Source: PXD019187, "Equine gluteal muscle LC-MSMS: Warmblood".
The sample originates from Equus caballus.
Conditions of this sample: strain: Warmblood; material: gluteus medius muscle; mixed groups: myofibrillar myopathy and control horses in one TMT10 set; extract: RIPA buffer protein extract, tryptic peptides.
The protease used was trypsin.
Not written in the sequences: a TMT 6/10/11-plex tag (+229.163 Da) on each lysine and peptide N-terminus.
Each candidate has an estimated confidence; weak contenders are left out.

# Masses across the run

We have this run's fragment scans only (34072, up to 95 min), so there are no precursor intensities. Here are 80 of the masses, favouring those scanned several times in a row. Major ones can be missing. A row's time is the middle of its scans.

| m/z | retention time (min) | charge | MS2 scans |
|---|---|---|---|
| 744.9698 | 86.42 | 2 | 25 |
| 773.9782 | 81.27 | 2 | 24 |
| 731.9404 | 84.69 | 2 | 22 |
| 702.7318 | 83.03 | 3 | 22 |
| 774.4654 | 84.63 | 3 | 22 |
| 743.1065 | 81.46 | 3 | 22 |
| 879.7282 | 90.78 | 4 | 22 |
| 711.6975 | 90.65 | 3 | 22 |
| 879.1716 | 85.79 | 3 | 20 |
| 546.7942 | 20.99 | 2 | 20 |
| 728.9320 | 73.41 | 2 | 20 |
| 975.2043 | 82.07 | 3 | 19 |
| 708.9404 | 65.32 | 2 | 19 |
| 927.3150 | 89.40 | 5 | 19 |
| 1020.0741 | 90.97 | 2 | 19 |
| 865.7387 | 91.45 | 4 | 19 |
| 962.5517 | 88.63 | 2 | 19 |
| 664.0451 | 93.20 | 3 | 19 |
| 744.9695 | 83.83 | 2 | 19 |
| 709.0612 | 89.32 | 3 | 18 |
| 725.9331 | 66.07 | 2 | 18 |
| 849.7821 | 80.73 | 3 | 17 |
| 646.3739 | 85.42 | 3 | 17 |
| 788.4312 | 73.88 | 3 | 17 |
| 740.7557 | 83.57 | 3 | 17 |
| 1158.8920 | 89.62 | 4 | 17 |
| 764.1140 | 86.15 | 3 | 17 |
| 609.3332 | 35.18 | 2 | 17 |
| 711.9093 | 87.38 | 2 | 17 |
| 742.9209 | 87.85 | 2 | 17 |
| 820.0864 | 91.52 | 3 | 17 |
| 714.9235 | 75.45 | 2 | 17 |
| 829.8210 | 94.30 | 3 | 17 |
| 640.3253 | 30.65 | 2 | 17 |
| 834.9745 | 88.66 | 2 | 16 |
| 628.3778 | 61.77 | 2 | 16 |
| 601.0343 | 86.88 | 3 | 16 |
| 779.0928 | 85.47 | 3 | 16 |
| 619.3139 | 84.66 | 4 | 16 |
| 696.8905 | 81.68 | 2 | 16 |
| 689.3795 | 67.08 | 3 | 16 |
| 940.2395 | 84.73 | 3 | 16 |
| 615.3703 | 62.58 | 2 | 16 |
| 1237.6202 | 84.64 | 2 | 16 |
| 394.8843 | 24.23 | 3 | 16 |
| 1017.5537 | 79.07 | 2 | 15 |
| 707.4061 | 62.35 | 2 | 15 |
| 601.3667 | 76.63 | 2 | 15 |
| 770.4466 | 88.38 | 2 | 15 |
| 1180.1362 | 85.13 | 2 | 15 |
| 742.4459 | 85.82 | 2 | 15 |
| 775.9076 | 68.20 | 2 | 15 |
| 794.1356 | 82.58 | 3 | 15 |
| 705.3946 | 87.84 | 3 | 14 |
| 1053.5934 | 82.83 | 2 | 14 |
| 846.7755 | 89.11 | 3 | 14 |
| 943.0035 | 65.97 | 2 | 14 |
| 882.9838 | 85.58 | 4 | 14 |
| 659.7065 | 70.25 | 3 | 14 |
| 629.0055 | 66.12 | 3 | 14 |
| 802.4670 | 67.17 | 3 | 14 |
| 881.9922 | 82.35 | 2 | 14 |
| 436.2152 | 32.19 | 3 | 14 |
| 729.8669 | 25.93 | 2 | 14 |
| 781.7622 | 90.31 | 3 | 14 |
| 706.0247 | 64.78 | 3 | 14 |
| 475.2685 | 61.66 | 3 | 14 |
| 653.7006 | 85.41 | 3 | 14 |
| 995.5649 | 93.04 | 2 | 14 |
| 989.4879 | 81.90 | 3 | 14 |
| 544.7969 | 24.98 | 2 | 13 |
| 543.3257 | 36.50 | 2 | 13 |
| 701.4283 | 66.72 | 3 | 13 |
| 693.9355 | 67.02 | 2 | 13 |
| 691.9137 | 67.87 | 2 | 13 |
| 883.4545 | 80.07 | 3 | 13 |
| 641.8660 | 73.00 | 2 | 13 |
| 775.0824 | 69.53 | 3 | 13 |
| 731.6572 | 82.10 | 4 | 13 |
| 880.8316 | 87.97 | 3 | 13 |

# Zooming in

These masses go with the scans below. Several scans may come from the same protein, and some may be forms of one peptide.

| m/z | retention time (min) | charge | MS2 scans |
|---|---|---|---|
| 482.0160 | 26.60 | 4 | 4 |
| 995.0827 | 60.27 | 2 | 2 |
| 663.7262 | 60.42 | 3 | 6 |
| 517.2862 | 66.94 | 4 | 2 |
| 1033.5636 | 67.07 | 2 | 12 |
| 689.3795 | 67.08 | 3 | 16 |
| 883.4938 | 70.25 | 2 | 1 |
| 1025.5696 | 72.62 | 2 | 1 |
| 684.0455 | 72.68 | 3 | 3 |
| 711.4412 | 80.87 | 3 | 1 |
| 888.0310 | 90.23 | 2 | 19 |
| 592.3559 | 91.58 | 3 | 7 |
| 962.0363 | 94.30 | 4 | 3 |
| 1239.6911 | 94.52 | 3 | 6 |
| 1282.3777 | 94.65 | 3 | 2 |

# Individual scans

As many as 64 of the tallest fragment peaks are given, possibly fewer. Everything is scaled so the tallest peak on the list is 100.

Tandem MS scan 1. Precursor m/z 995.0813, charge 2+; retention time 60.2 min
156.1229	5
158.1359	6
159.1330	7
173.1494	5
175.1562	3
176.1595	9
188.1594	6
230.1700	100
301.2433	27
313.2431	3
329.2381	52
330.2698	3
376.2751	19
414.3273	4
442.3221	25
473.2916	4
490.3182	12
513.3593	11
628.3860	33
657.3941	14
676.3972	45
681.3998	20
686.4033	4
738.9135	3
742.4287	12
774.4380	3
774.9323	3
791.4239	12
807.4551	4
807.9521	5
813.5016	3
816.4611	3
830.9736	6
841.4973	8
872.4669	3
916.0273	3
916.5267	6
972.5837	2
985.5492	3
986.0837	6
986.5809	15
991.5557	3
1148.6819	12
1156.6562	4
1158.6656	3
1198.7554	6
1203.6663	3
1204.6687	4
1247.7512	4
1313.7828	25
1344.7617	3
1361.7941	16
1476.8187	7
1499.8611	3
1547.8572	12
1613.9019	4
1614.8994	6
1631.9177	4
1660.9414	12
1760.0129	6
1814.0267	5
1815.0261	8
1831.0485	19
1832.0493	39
Potential peptides:
  VIADNVKDWNK (almost certain)
Source protein: Triosephosphate isomerase (TPI1, F6TZS9)
Peaks accounted for: cleaved tag 230.1700 | b1 329.2381 | y3 676.3972 | b4 628.3860 | a1 301.2433 | b8 1313.7828 | b2 442.3221 | y7²⁺ 681.3998 | y1 376.2751 | y7 1361.7941 | p-NH3²⁺ 986.5809 | b8²⁺ 657.3941 | y4 791.4239 | y2 490.3182 | b5 742.4287 | y9 1547.8572 | y10 1660.9414 | y5 1148.6819 | b3 513.3593 | b6 841.4973 | y8 1476.8187 | b7 1198.7554 | p-H2O²⁺ 986.0837 | y10²⁺ 830.9736 | b10 M+1 1614.8994 | b10²⁺ M+1 807.9521 | y2-NH3 473.2916 | a2 414.3273 | int(DNVK) 686.4033 | b10 1613.9019 | b10²⁺ 807.4551 | y6 1247.7512 | y8²⁺ 738.9135 | a6 813.5016 | y7-NH3 1344.7617 | b9 1499.8611 | y9²⁺ 774.4380

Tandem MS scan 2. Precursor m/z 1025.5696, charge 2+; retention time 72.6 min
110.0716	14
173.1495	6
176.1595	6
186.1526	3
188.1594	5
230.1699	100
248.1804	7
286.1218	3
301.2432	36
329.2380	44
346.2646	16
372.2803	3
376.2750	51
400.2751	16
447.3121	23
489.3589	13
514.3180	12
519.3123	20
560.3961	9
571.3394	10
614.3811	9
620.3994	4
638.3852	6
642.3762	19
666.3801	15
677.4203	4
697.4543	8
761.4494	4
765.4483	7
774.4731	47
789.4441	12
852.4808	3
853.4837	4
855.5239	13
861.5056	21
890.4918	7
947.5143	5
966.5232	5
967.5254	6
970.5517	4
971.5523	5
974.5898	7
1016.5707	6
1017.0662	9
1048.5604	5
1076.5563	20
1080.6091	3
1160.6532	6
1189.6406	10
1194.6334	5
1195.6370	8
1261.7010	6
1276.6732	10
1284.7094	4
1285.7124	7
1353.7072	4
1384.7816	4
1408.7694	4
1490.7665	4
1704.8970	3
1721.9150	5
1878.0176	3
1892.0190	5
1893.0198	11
Potential peptides:
  VANGAFTGEISPGMIK (almost certain)
Source protein: Triosephosphate isomerase (TPI1, F6TZS9)
Peaks accounted for: cleaved tag 230.1699 | y1 376.2750 | y5 774.4731 | b1 329.2380 | a1 301.2432 | y6 861.5056 | b9 1076.5563 | b5 642.3762 | b2 400.2751 | y2 489.3589 | b6 789.4441 | b3 514.3180 | b10 1189.6406 | b4 571.3394 | b11 1276.6732 | p-NH3²⁺ 1017.0662 | a5 614.3811 | b7 890.4918 | y7 974.5898 | y9 1160.6532 | y10 1261.7010 | p-H2O²⁺ 1016.5707 | y15 1721.9150 | b8 947.5143 | a9 1048.5604 | y3 620.3994 | a6 761.4494 | y4 677.4203 | y11 1408.7694 | a2 372.2803 | int(PGM) 286.1218

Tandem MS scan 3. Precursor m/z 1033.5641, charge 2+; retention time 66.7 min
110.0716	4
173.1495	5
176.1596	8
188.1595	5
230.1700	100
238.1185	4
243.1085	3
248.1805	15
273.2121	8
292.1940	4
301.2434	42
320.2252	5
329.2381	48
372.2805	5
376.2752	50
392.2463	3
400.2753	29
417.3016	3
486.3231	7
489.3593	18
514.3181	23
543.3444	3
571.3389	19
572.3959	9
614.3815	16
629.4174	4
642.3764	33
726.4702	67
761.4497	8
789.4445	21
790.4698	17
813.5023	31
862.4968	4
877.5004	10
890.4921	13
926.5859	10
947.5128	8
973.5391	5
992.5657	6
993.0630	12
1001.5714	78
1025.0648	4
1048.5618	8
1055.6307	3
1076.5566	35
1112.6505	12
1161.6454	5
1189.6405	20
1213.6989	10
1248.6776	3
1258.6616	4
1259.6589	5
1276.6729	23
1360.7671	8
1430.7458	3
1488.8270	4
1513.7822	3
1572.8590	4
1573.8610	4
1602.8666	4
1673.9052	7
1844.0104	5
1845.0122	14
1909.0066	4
Relative to scan 2, the neutral mass is about 15.99 Da heavier. Shared peaks include scan 2's b6, b7, b8, b9, b10, b11, y1 and y2. Moved by the same mass: that scan's y5 to 790.4698, y6 to 877.5004.
Potential peptides:
  VANGAFTGEISPGM[+15.9949]IK (almost certain)
Source protein: Triosephosphate isomerase (TPI1, F6TZS9)
Peaks accounted for: cleaved tag 230.1700 | p-CH4SO²⁺ 1001.5714 | y5-CH4SO 726.4702 | y1 376.2752 | b1 329.2381 | a1 301.2434 | b9 1076.5566 | b5 642.3764 | y6-CH4SO 813.5023 | b2 400.2753 | b3 514.3181 | b11 1276.6729 | b6 789.4445 | b10 1189.6405 | b4 571.3389 | y2 489.3593 | y5 790.4698 | a5 614.3815 | b7 890.4921 | y9-CH4SO 1112.6505 | y7-CH4SO 926.5859 | y6 877.5004 | y10-CH4SO 1213.6989 | y3-CH4SO 572.3959 | a6 761.4497 | y11-CH4SO 1360.7671 | a9 1048.5618 | b8 947.5128 | a3 486.3231 | y15-CH4SO 1673.9052 | a2 372.2805 | b11-H2O M+1 1259.6589 | a10 1161.6454 | b11-H2O 1258.6616 | y13-CH4SO 1488.8270 | y4-CH4SO 629.4174 | y14-CH4SO 1602.8666 | p-NH3²⁺ 1025.0648 | a7 862.4968 | a11 1248.6776 | a4 543.3444 | y8-CH4SO 1055.6307 | b14-CH4SO 1513.7822 | int(ANG) 243.1085 | b13 1430.7458

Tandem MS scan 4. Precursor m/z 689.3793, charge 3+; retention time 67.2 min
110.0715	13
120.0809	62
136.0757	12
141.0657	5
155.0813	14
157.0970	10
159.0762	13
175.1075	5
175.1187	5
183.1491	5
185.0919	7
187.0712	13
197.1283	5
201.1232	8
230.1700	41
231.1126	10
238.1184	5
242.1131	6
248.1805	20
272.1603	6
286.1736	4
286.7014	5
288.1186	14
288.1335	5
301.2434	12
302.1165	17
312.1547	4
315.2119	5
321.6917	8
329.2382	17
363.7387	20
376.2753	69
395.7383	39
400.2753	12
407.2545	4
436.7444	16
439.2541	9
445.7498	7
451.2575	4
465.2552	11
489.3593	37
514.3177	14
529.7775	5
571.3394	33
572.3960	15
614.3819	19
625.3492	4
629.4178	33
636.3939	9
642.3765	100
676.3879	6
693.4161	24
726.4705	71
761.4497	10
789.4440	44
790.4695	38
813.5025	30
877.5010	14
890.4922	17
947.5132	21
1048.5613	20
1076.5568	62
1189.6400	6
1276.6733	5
The same neutral mass as scan 3, at another charge. The peaks in common include that scan's b8, b9, b10, b11, y1, y2, y5 and y6.
Potential peptides:
  VANGAFTGEISPGM[+15.9949]IK (almost certain)
Source protein: Triosephosphate isomerase (TPI1, F6TZS9)
Peaks accounted for: b5 642.3765 | y5-CH4SO 726.4705 | y1 376.2753 | imm F 120.0809 | b9 1076.5568 | b6 789.4440 | cleaved tag 230.1700 | y5²⁺ 395.7383 | y5 790.4695 | y2 489.3593 | b4 571.3394 | y4-CH4SO 629.4178 | y6-CH4SO 813.5025 | y4 693.4161 | b8 947.5132 | a9 1048.5613 | y5-CH4SO²⁺ 363.7387 | a5 614.3819 | b1 329.2382 | b7 890.4922 | int(PGM[+15.9949]) 302.1165 | y3-CH4SO 572.3960 | b3 514.3177 | int(TGE) 288.1186 | y6 877.5010 | int(PG) 155.0813 | int(GE) 187.0712 | int(TG) 159.0762 | a1 301.2434 | b2 400.2753 | a6 761.4497 | int(SP-CO) 157.0970 | y3 636.3939 | y6²⁺ 439.2541 | int(IS) 201.1232 | int(SP) 185.0919 | int(SPG) 242.1131 | b10 1189.6400 | y4-NH3 676.3879 | int(TG-H2O) 141.0657 | b11 1276.6733 | b5-NH3 625.3492 | y6-CH4SO²⁺ 407.2545

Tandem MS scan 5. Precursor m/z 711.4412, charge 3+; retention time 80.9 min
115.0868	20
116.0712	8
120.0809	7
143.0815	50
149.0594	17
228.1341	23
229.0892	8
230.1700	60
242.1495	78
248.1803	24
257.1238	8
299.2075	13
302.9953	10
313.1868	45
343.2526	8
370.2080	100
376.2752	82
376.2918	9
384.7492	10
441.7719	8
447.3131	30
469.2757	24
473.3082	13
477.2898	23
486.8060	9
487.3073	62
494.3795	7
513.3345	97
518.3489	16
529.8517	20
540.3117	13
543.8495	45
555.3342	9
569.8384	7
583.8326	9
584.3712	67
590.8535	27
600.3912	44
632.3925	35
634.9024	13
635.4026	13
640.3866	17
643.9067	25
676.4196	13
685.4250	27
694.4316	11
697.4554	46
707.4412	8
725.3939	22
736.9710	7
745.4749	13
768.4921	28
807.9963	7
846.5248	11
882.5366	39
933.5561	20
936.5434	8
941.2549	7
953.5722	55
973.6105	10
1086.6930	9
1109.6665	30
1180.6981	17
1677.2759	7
Potential peptides:
  KSLGELISTLNAAK (almost certain)
Source protein: Triosephosphate isomerase (TPI1, F6TZS9)
Peaks accounted for: int(LNAA) 370.2080 | y1 376.2752 | b5²⁺ 487.3073 | cleaved tag 230.1700 | b6²⁺ 543.8495 | b7²⁺ 600.3912 | y4 632.3925 | y2 447.3131 | b9-H2O²⁺ 685.4250 | b8²⁺ 643.9067 | y7 933.5561 | y3 518.3489 | b8-H2O²⁺ M+1 635.4026 | b8-H2O²⁺ 634.9024 | y5 745.4749 | b9²⁺ 694.4316 | y6 846.5248 | b5 973.6105 | b6 1086.6930 | int(NAA) 257.1238 | b11²⁺ 807.9963

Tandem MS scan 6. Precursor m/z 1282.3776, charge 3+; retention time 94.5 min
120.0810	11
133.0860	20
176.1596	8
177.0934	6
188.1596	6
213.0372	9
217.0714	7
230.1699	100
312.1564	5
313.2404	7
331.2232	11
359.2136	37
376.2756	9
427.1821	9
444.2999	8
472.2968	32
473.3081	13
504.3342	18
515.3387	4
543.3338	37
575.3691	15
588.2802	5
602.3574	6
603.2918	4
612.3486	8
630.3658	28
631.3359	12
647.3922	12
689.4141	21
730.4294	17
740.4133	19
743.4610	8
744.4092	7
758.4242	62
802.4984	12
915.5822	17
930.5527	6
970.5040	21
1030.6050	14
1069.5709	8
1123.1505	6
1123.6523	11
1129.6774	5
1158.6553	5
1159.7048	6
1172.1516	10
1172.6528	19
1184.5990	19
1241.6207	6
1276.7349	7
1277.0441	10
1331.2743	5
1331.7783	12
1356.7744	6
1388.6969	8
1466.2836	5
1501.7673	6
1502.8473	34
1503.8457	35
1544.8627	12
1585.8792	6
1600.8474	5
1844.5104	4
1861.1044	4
Potential peptides:
  ELASQPDVDGFLVGGASLKPEFVDIINAKQ (almost certain)
Source protein: Triosephosphate isomerase (TPI1, F6TZS9)
Peaks accounted for: cleaved tag 230.1699 | b5 758.4242 | b3 543.3338 | b1 359.2136 | y11 M+1 1503.8457 | y11 1502.8473 | b2 472.2968 | b4 630.3658 | b7 970.5040 | y4 689.4141 | b19²⁺ M+1 1172.6528 | b9 1184.5990 | b5-H2O 740.4133 | y2 504.3342 | y6 915.5822 | a5 730.4294 | y3 575.3691 | y7 1030.6050 | y21²⁺ M+1 1331.7783 | y5 802.4984 | y17²⁺ M+1 1123.6523 | imm F 120.0810 | b19²⁺ 1172.1516 | int(PDVD) 427.1821 | a2 444.2999 | b11 1388.6969 | b8 1069.5709 | y9 1276.7349 | y12²⁺ 930.5527 | b10 1241.6207 | y17²⁺ 1123.1505 | b12 1501.7673 | b13 1600.8474 | int(PDV) 312.1564 | y8 1129.6774 | y21²⁺ 1331.2743 | a3 515.3387

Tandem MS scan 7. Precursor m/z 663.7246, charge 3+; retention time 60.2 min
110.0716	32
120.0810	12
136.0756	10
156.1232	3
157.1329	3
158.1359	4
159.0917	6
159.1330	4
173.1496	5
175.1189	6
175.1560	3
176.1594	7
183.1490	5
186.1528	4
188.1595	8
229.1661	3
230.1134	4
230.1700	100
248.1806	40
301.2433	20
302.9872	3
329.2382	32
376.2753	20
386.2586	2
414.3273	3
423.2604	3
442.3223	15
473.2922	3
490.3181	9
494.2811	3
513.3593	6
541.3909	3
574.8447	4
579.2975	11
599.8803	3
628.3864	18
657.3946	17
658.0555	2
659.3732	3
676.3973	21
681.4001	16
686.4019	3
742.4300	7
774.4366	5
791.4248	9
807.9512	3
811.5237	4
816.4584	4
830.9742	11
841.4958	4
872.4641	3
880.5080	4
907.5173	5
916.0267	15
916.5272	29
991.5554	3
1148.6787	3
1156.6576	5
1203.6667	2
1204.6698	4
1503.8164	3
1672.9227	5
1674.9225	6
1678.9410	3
Same neutral mass as scan 1, in a different charge state and at about the same time. Recurring here: that scan's y1, y2, y3, y4, y5, y7²⁺, y9²⁺ and y10²⁺.
Potential peptides:
  VIADNVKDWNK (almost certain)
Source protein: Triosephosphate isomerase (TPI1, F6TZS9)
Peaks accounted for: cleaved tag 230.1700 | b1 329.2382 | y3 676.3973 | a1 301.2433 | y1 376.2753 | b4 628.3864 | b8²⁺ 657.3946 | y7²⁺ 681.4001 | b2 442.3223 | y10²⁺ 830.9742 | y4 791.4248 | y2 490.3181 | b5 742.4300 | b3 513.3593 | imm W 159.0917 | y9²⁺ 774.4366 | b6 841.4958 | y5²⁺ 574.8447 | y3-NH3 659.3732 | a2 414.3273 | y2-NH3 473.2922 | y5 1148.6787 | int(DNVK) 686.4019 | b7²⁺ 599.8803 | p-NH3³⁺ 658.0555

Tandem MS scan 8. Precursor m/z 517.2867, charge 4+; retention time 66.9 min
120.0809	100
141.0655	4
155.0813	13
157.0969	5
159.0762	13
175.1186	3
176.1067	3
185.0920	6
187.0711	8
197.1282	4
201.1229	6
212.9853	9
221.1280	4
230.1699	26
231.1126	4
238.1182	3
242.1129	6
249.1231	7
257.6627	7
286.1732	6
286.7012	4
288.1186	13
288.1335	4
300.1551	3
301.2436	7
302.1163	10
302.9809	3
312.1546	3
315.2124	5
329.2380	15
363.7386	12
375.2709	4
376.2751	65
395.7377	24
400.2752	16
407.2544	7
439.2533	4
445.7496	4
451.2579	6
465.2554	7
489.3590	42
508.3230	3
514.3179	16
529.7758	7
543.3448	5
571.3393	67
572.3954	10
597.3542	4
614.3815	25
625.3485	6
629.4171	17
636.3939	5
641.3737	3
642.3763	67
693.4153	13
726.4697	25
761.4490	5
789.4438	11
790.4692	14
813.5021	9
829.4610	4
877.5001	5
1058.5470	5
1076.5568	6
Same neutral mass as scan 4, at another charge and at about the same time. The peaks in common include scan 4's y1, y2, y3, y4, y5, y5²⁺, y6 and y6²⁺.
Potential peptides:
  VANGAFTGEISPGM[+15.9949]IK (almost certain)
Source protein: Triosephosphate isomerase (TPI1, F6TZS9)
Peaks accounted for: imm F 120.0809 | b5 642.3763 | b4 571.3393 | y1 376.2751 | y2 489.3590 | cleaved tag 230.1699 | a5 614.3815 | y5-CH4SO 726.4697 | y5²⁺ 395.7377 | y4-CH4SO 629.4171 | b2 400.2752 | b3 514.3179 | b1 329.2380 | y5 790.4692 | int(PG) 155.0813 | int(TGE) 288.1186 | int(TG) 159.0762 | y4 693.4153 | y5-CH4SO²⁺ 363.7386 | b6 789.4438 | int(PGM[+15.9949]) 302.1163 | y3-CH4SO 572.3954 | y6-CH4SO 813.5021 | int(GE) 187.0711 | a1 301.2436 | y6-CH4SO²⁺ 407.2544 | int(FT) 249.1231 | int(SPG) 242.1129 | int(IS) 201.1229 | int(SP) 185.0920 | b5-NH3 625.3485 | b9 1076.5568 | a6 761.4490 | a4 543.3448 | y6 877.5001 | int(SP-CO) 157.0969 | y3 636.3939 | b9-H2O 1058.5470 | int(FT-CO) 221.1280 | int(TG-H2O) 141.0655 | y6²⁺ 439.2533 | int(FT-H2O) 231.1126 | int(GEI) 300.1551

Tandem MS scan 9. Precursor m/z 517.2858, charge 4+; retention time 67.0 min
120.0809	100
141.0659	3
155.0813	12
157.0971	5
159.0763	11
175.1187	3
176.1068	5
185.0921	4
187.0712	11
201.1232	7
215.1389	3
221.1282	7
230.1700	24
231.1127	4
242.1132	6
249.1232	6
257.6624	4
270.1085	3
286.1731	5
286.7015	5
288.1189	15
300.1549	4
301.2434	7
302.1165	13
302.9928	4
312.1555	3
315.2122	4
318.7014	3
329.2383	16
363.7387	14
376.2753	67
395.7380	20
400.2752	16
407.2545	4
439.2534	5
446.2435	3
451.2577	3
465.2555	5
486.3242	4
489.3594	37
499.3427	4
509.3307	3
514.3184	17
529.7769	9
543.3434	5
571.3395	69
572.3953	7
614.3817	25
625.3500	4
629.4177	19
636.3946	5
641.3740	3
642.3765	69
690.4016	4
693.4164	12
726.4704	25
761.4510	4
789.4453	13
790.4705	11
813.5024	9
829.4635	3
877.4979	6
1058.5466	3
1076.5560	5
The same neutral mass as scan 3, in a different charge state and at about the same time. Recurring here: scan 3's b4, b5, b6, b9, y1, y2, y5 and y6.
Potential peptides:
  VANGAFTGEISPGM[+15.9949]IK (almost certain)
Source protein: Triosephosphate isomerase (TPI1, F6TZS9)
Peaks accounted for: imm F 120.0809 | b5 642.3765 | b4 571.3395 | y1 376.2753 | y2 489.3594 | a5 614.3817 | y5-CH4SO 726.4704 | cleaved tag 230.1700 | y5²⁺ 395.7380 | y4-CH4SO 629.4177 | b3 514.3184 | b2 400.2752 | b1 329.2383 | int(TGE) 288.1189 | y5-CH4SO²⁺ 363.7387 | int(PGM[+15.9949]) 302.1165 | b6 789.4453 | int(PG) 155.0813 | y4 693.4164 | int(TG) 159.0763 | int(GE) 187.0712 | y5 790.4705 | y6-CH4SO 813.5024 | a1 301.2434 | int(IS) 201.1232 | y3-CH4SO 572.3953 | int(FT-CO) 221.1282 | y6 877.4979 | int(SPG) 242.1132 | int(FT) 249.1232 | a4 543.3434 | y6²⁺ 439.2534 | b9 1076.5560 | int(SP-CO) 157.0971 | y3 636.3946 | y3-CH4SO²⁺ 286.7015 | b5-NH3 625.3500 | int(SP) 185.0921 | int(FT-H2O) 231.1127 | y6-CH4SO²⁺ 407.2545 | a6 761.4510 | a3 486.3242 | int(GEI) 300.1549 | b9-H2O 1058.5466 | int(TG-H2O) 141.0659 | y3²⁺ 318.7014 | int(TGE-H2O) 270.1085

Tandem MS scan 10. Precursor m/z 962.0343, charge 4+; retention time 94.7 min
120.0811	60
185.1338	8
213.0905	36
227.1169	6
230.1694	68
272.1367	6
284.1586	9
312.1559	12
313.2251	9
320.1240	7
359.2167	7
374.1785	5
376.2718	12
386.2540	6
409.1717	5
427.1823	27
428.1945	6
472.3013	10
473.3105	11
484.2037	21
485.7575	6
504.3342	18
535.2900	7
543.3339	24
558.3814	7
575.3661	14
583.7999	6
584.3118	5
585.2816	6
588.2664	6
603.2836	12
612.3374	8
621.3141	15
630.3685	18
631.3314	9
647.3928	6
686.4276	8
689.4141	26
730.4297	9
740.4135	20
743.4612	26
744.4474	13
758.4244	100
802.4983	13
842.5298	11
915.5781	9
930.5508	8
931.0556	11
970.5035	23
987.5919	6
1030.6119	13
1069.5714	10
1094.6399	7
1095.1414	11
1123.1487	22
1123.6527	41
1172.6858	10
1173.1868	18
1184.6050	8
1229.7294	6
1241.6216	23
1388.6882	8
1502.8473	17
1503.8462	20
The same neutral mass as scan 6, at another charge and at about the same time. The peaks in common include scan 6's y3, y4, y5, y6, y7, y11, y12²⁺ and y17²⁺.
Potential peptides:
  ELASQPDVDGFLVGGASLKPEFVDIINAKQ (almost certain)
Source protein: Triosephosphate isomerase (TPI1, F6TZS9)
Peaks accounted for: b5 758.4244 | cleaved tag 230.1694 | imm F 120.0811 | y17²⁺ M+1 1123.6527 | int(PDVD) 427.1823 | y4 689.4141 | b3 543.3339 | b7 970.5035 | b10 1241.6216 | y17²⁺ 1123.1487 | int(PDVDG) 484.2037 | y11 M+1 1503.8462 | b5-H2O 740.4135 | b4 630.3685 | y2 504.3342 | y18²⁺ M+1 1173.1868 | y11 1502.8473 | y3 575.3661 | y7 1030.6119 | y5 802.4983 | int(PDV) 312.1559 | y16²⁺ M+1 1095.1414 | y12²⁺ M+1 931.0556 | b2 472.3013 | b8 1069.5714 | y18²⁺ 1172.6858 | a5 730.4297 | y6 915.5781 | b11 1388.6882 | b9 1184.6050 | y12²⁺ 930.5508 | b1 359.2167 | int(SLK) 558.3814 | y16²⁺ 1094.6399 | int(DGF) 320.1240 | int(PEFVD) 588.2664

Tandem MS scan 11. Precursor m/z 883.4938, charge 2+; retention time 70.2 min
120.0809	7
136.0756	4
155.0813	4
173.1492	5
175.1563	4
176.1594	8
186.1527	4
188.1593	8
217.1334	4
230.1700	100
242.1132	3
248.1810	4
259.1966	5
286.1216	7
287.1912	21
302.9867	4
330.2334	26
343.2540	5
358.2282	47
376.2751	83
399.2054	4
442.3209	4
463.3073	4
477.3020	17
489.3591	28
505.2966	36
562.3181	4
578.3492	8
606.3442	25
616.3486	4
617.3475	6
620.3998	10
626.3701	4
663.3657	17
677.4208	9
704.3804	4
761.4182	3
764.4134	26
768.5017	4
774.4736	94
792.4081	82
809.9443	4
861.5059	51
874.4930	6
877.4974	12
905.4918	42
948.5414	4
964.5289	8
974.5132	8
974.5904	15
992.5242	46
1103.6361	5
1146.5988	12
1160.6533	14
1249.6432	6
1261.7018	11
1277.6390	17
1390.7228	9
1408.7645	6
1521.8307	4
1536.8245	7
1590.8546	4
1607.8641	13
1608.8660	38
Compared with scan 2, the neutral mass is about 284.15 Da lighter. The peaks in common include scan 2's y3, y4, y5, y6, y7, y9, y10 and y11. Shifted by that mass: that scan's b4 to 287.1912 (b1 here), b5 to 358.2282 (b2 here), b6 to 505.2966 (b3 here), b7 to 606.3442 (b4 here), b8 to 663.3657 (b5 here).
Potential peptides:
  GAFTGEISPGMIK (almost certain)
Source protein: Triosephosphate isomerase (TPI1, F6TZS9)
Peaks accounted for: cleaved tag 230.1700 | y5 774.4736 | y1 376.2751 | b6 792.4081 | y6 861.5059 | b2 358.2282 | b8 992.5242 | b7 905.4918 | b3 505.2966 | y2 489.3591 | a2 330.2334 | a6 764.4134 | b4 606.3442 | b1 287.1912 | a3 477.3020 | b5 663.3657 | b11 1277.6390 | y7 974.5904 | y9 1160.6533 | a7 877.4974 | b10 1146.5988 | y10 1261.7018 | y3 620.3998 | y4 677.4208 | b12 1390.7228 | a4 578.3492 | b8-H2O 974.5132 | a8 964.5289 | int(PGM) 286.1216 | imm F 120.0809 | y11 1408.7645 | p-H2O²⁺ 874.4930 | a11 1249.6432 | a1 259.1966 | y8 1103.6361 | int(PG) 155.0813 | int(PGMI) 399.2054 | int(SPG) 242.1132

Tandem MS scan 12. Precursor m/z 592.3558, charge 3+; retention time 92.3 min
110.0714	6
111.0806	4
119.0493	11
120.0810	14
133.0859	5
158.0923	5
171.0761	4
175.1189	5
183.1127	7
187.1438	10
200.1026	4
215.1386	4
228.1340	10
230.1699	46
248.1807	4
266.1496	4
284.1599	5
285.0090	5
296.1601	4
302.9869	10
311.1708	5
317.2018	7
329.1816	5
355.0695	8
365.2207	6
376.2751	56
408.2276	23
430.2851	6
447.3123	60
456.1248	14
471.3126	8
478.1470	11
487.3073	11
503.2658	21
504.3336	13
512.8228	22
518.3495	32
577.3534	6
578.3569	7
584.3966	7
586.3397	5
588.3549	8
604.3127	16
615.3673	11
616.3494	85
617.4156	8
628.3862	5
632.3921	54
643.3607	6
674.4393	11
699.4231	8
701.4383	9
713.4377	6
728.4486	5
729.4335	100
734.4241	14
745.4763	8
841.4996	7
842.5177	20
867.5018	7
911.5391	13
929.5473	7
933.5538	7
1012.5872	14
Against scan 5, this peptide measures about 357.26 Da lighter. Shared peaks include that scan's y1, y2, y3, y4, y5 and y7. Shifted by that mass: scan 5's b5 to 616.3494 (b4 here), b6 to 729.4335 (b5 here).
Potential peptides:
  SLGELISTLNAAK (almost certain)
Source protein: Triosephosphate isomerase (TPI1, F6TZS9)
Peaks accounted for: b5 729.4335 | b4 616.3494 | y2 447.3123 | y1 376.2751 | y4 632.3921 | cleaved tag 230.1699 | y3 518.3495 | b6 842.5177 | b8-H2O 1012.5872 | b7-H2O 911.5391 | b3 487.3073 | y4-NH3 615.3673 | int(LN) 228.1340 | int(TL-CO) 187.1438 | a5 701.4383 | y5 745.4763 | a4 588.3549 | b7 929.5473 | y7 933.5538 | b1 317.2018 | b2 430.2851 | int(TLN) 329.1816 | int(TLN-H2O) 311.1708 | y5-NH3 728.4486 | int(TL) 215.1386

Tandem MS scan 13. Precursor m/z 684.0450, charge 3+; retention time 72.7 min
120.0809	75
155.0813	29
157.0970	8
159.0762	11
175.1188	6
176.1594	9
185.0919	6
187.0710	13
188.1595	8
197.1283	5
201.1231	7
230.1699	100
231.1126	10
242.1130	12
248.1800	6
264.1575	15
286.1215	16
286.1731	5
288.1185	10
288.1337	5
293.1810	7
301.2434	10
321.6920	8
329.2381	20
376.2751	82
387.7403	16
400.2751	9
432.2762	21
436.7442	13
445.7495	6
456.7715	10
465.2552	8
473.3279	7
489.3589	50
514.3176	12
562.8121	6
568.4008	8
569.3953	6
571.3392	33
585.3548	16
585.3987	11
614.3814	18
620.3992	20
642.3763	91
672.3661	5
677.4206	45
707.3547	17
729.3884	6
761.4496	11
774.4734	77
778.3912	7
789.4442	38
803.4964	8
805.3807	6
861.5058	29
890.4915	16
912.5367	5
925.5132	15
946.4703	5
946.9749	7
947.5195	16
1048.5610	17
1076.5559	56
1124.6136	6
The same neutral mass as scan 2, at another charge and at about the same time. Recurring here: scan 2's b8, b9, y1, y2, y3, y4, y5 and y6.
Potential peptides:
  VANGAFTGEISPGMIK (almost certain)
Source protein: Triosephosphate isomerase (TPI1, F6TZS9)
Peaks accounted for: cleaved tag 230.1699 | b5 642.3763 | y1 376.2751 | y5 774.4734 | imm F 120.0809 | b9 1076.5559 | y2 489.3589 | y4 677.4206 | b6 789.4442 | b4 571.3392 | y6 861.5058 | int(PG) 155.0813 | b1 329.2381 | y3 620.3992 | a5 614.3814 | a9 1048.5610 | int(PGM) 286.1215 | b8 947.5195 | b7 890.4915 | y5²⁺ 387.7403 | int(GE) 187.0710 | b3 514.3176 | int(SPG) 242.1130 | int(TG) 159.0762 | a6 761.4496 | a1 301.2434 | int(TGE) 288.1185 | b2 400.2751 | int(SP-CO) 157.0970 | int(IS) 201.1231 | int(SP) 185.0919

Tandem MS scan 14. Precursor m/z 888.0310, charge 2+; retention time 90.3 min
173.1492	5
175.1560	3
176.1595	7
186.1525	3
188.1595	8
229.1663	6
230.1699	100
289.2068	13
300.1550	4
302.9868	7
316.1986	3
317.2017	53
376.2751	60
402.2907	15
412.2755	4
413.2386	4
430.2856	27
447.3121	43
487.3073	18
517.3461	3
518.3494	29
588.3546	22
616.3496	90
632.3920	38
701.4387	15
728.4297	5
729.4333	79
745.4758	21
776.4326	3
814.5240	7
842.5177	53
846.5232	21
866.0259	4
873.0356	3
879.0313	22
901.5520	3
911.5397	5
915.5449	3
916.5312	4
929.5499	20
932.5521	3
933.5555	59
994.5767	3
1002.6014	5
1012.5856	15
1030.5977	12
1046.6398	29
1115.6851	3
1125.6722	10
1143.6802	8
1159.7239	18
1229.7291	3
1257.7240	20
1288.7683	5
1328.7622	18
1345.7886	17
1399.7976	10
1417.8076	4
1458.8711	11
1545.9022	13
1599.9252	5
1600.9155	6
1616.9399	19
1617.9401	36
Same neutral mass as scan 12, in a different charge state, but 2 min earlier. Shared peaks include scan 12's b6, b7, y1, y2, y3, y4, y5 and y7.
Potential peptides:
  SLGELISTLNAAK (almost certain)
Source protein: Triosephosphate isomerase (TPI1, F6TZS9)
Peaks accounted for: cleaved tag 230.1699 | b4 616.3496 | b5 729.4333 | y1 376.2751 | y7 933.5555 | b1 317.2017 | b6 842.5177 | y2 447.3121 | y4 632.3920 | y3 518.3494 | y8 1046.6398 | b2 430.2856 | a4 588.3546 | p-H2O²⁺ 879.0313 | y5 745.4758 | y6 846.5232 | b7 929.5499 | b10 1257.7240 | b3 487.3073 | y9 1159.7239 | b11 1328.7622 | y11 1345.7886 | a2 402.2907 | b8-H2O 1012.5856 | a5 701.4387 | a1 289.2068 | b8 1030.5977 | y12 1458.8711 | b9-H2O 1125.6722 | b12 1399.7976 | b9 1143.6802 | a6 814.5240 | b7-H2O 911.5397 | y10 1288.7683 | a8 1002.6014 | y7-NH3 916.5312 | b2-H2O 412.2755 | int(LGE) 300.1550 | int(LGEL) 413.2386 | a10 1229.7291 | y7-H2O 915.5449 | a9 1115.6851 | a7 901.5520

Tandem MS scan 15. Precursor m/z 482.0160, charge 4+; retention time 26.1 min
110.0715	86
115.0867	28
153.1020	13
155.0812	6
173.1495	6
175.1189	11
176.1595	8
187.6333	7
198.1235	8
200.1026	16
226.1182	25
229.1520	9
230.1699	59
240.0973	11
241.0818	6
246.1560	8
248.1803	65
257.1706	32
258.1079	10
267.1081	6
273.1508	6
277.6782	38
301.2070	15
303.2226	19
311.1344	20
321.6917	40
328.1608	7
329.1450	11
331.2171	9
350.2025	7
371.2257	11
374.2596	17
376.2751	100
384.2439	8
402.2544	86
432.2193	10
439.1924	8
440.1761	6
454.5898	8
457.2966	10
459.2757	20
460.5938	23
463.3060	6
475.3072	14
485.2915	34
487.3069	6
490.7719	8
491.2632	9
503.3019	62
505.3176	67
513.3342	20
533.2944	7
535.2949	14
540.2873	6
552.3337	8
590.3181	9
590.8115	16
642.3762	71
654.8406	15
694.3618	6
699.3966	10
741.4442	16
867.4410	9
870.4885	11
Potential peptides:
  TATPQQAQEVHEK (almost certain)
Source protein: Triosephosphate isomerase (TPI1, F6TZS9)
Peaks accounted for: y1 376.2751 | imm H 110.0715 | b2 402.2544 | y3 642.3762 | y2 505.3176 | b3 503.3019 | cleaved tag 230.1699 | y3²⁺ 321.6917 | b3-H2O 485.2915 | int(PQ) 226.1182 | int(AQE-H2O) 311.1344 | a1 303.2226 | a2 374.2596 | y4 741.4442 | y8-NH3²⁺ 590.8115 | int(QA) 200.1026 | y9-NH3²⁺ 654.8406 | a3 475.3072 | y7²⁺ 535.2949 | int(AQE) 329.1450 | y5 870.4885 | int(QE-H2O) 240.0973 | y4²⁺ 371.2257 | int(QE) 258.1079 | y6-NH3²⁺ 491.2632 | b1 331.2171 | y8-H2O²⁺ 590.3181 | int(PQ-CO) 198.1235 | b2-H2O 384.2439 | y6-H2O²⁺ 490.7719 | int(QQA) 328.1608 | y2-H2O 487.3069 | int(HE) 267.1081

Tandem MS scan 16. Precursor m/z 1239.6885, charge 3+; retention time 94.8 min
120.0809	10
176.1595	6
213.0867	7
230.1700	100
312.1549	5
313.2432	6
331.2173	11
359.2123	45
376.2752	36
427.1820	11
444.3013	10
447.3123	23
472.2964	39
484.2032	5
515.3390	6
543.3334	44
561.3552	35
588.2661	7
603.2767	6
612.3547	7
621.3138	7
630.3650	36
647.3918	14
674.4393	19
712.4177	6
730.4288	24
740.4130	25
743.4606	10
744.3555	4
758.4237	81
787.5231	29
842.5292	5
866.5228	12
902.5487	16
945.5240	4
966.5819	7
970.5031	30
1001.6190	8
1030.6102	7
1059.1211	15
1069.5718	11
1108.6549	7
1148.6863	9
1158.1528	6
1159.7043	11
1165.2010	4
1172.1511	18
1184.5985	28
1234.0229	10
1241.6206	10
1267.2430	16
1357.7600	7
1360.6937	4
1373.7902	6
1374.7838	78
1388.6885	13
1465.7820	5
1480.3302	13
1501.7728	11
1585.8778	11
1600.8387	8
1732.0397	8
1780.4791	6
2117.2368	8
Relative to scan 10, this peptide measures about 128.06 Da lighter. Shared peaks include that scan's b3, b4, b5, b7, b8, b9, b10 and b11. Moved by the same mass: that scan's y2 to 376.2752 (y1 here), y3 to 447.3123 (y2 here), y4 to 561.3552 (y3 here), y5 to 674.4393 (y4 here), y6 to 787.5231 (y5 here).
Potential peptides:
  ELASQPDVDGFLVGGASLKPEFVDIINAK (almost certain)
Source protein: Triosephosphate isomerase (TPI1, F6TZS9)
Peaks accounted for: cleaved tag 230.1700 | b5 758.4237 | y10 1374.7838 | b1 359.2123 | b3 543.3334 | b2 472.2964 | b4 630.3650 | y1 376.2752 | y3 561.3552 | b7 970.5031 | y5 787.5231 | b9 1184.5985 | b5-H2O 740.4130 | a5 730.4288 | y2 447.3123 | y4 674.4393 | b19²⁺ 1172.1511 | y6 902.5487 | y20²⁺ 1267.2430 | y16²⁺ 1059.1211 | b11 1388.6885 | y24²⁺ 1480.3302 | y11²⁺ 866.5228 | b12 1501.7728 | a1 331.2173 | int(PDVD) 427.1820 | b8 1069.5718 | p-NH3³⁺ 1234.0229 | imm F 120.0809 | b10 1241.6206 | a2 444.3013 | y8 1148.6863 | y16 2117.2368 | b13 1600.8387 | y11 1732.0397 | y7 1001.6190 | y13²⁺ 966.5819 | y17²⁺ 1108.6549 | int(PEFVD) 588.2661 | int(PD) 213.0867 | y10-NH3 1357.7600 | y15²⁺ 1030.6102 | b4-H2O 612.3547 | a3 515.3390 | int(PDV) 312.1549 | int(PDVDG) 484.2032 | b24²⁺ 1465.7820 | a11 1360.6937 | y18²⁺ 1165.2010

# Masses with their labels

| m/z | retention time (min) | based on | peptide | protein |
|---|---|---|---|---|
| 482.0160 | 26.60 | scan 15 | TATPQQAQEVHEK | TPI1 |
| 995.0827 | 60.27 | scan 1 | VIADNVKDWNK | TPI1 |
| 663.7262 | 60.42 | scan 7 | VIADNVKDWNK | TPI1 |
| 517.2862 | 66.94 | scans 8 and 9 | VANGAFTGEISPGM[+15.9949]IK | TPI1 |
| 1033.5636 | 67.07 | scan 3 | VANGAFTGEISPGM[+15.9949]IK | TPI1 |
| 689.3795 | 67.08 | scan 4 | VANGAFTGEISPGM[+15.9949]IK | TPI1 |
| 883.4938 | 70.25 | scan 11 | GAFTGEISPGMIK | TPI1 |
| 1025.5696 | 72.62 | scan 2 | VANGAFTGEISPGMIK | TPI1 |
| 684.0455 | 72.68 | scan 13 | VANGAFTGEISPGMIK | TPI1 |
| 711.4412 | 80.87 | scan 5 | KSLGELISTLNAAK | TPI1 |
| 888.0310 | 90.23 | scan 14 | SLGELISTLNAAK | TPI1 |
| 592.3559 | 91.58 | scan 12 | SLGELISTLNAAK | TPI1 |
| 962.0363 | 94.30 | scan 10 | ELASQPDVDGFLVGGASLKPEFVDIINAKQ | TPI1 |
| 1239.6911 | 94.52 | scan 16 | ELASQPDVDGFLVGGASLKPEFVDIINAK | TPI1 |
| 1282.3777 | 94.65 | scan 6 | ELASQPDVDGFLVGGASLKPEFVDIINAKQ | TPI1 |

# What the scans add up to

- Scans 1, 2, 3, 4, 5, 6, 7, 8, 9, 10, 11, 12, 13, 14, 15 and 16: 8 peptides of Triosephosphate isomerase (TPI1, F6TZS9). These scans cover residues 57-70, 107-122, 187-197, 213-225 and 257-286 of its 286 residues.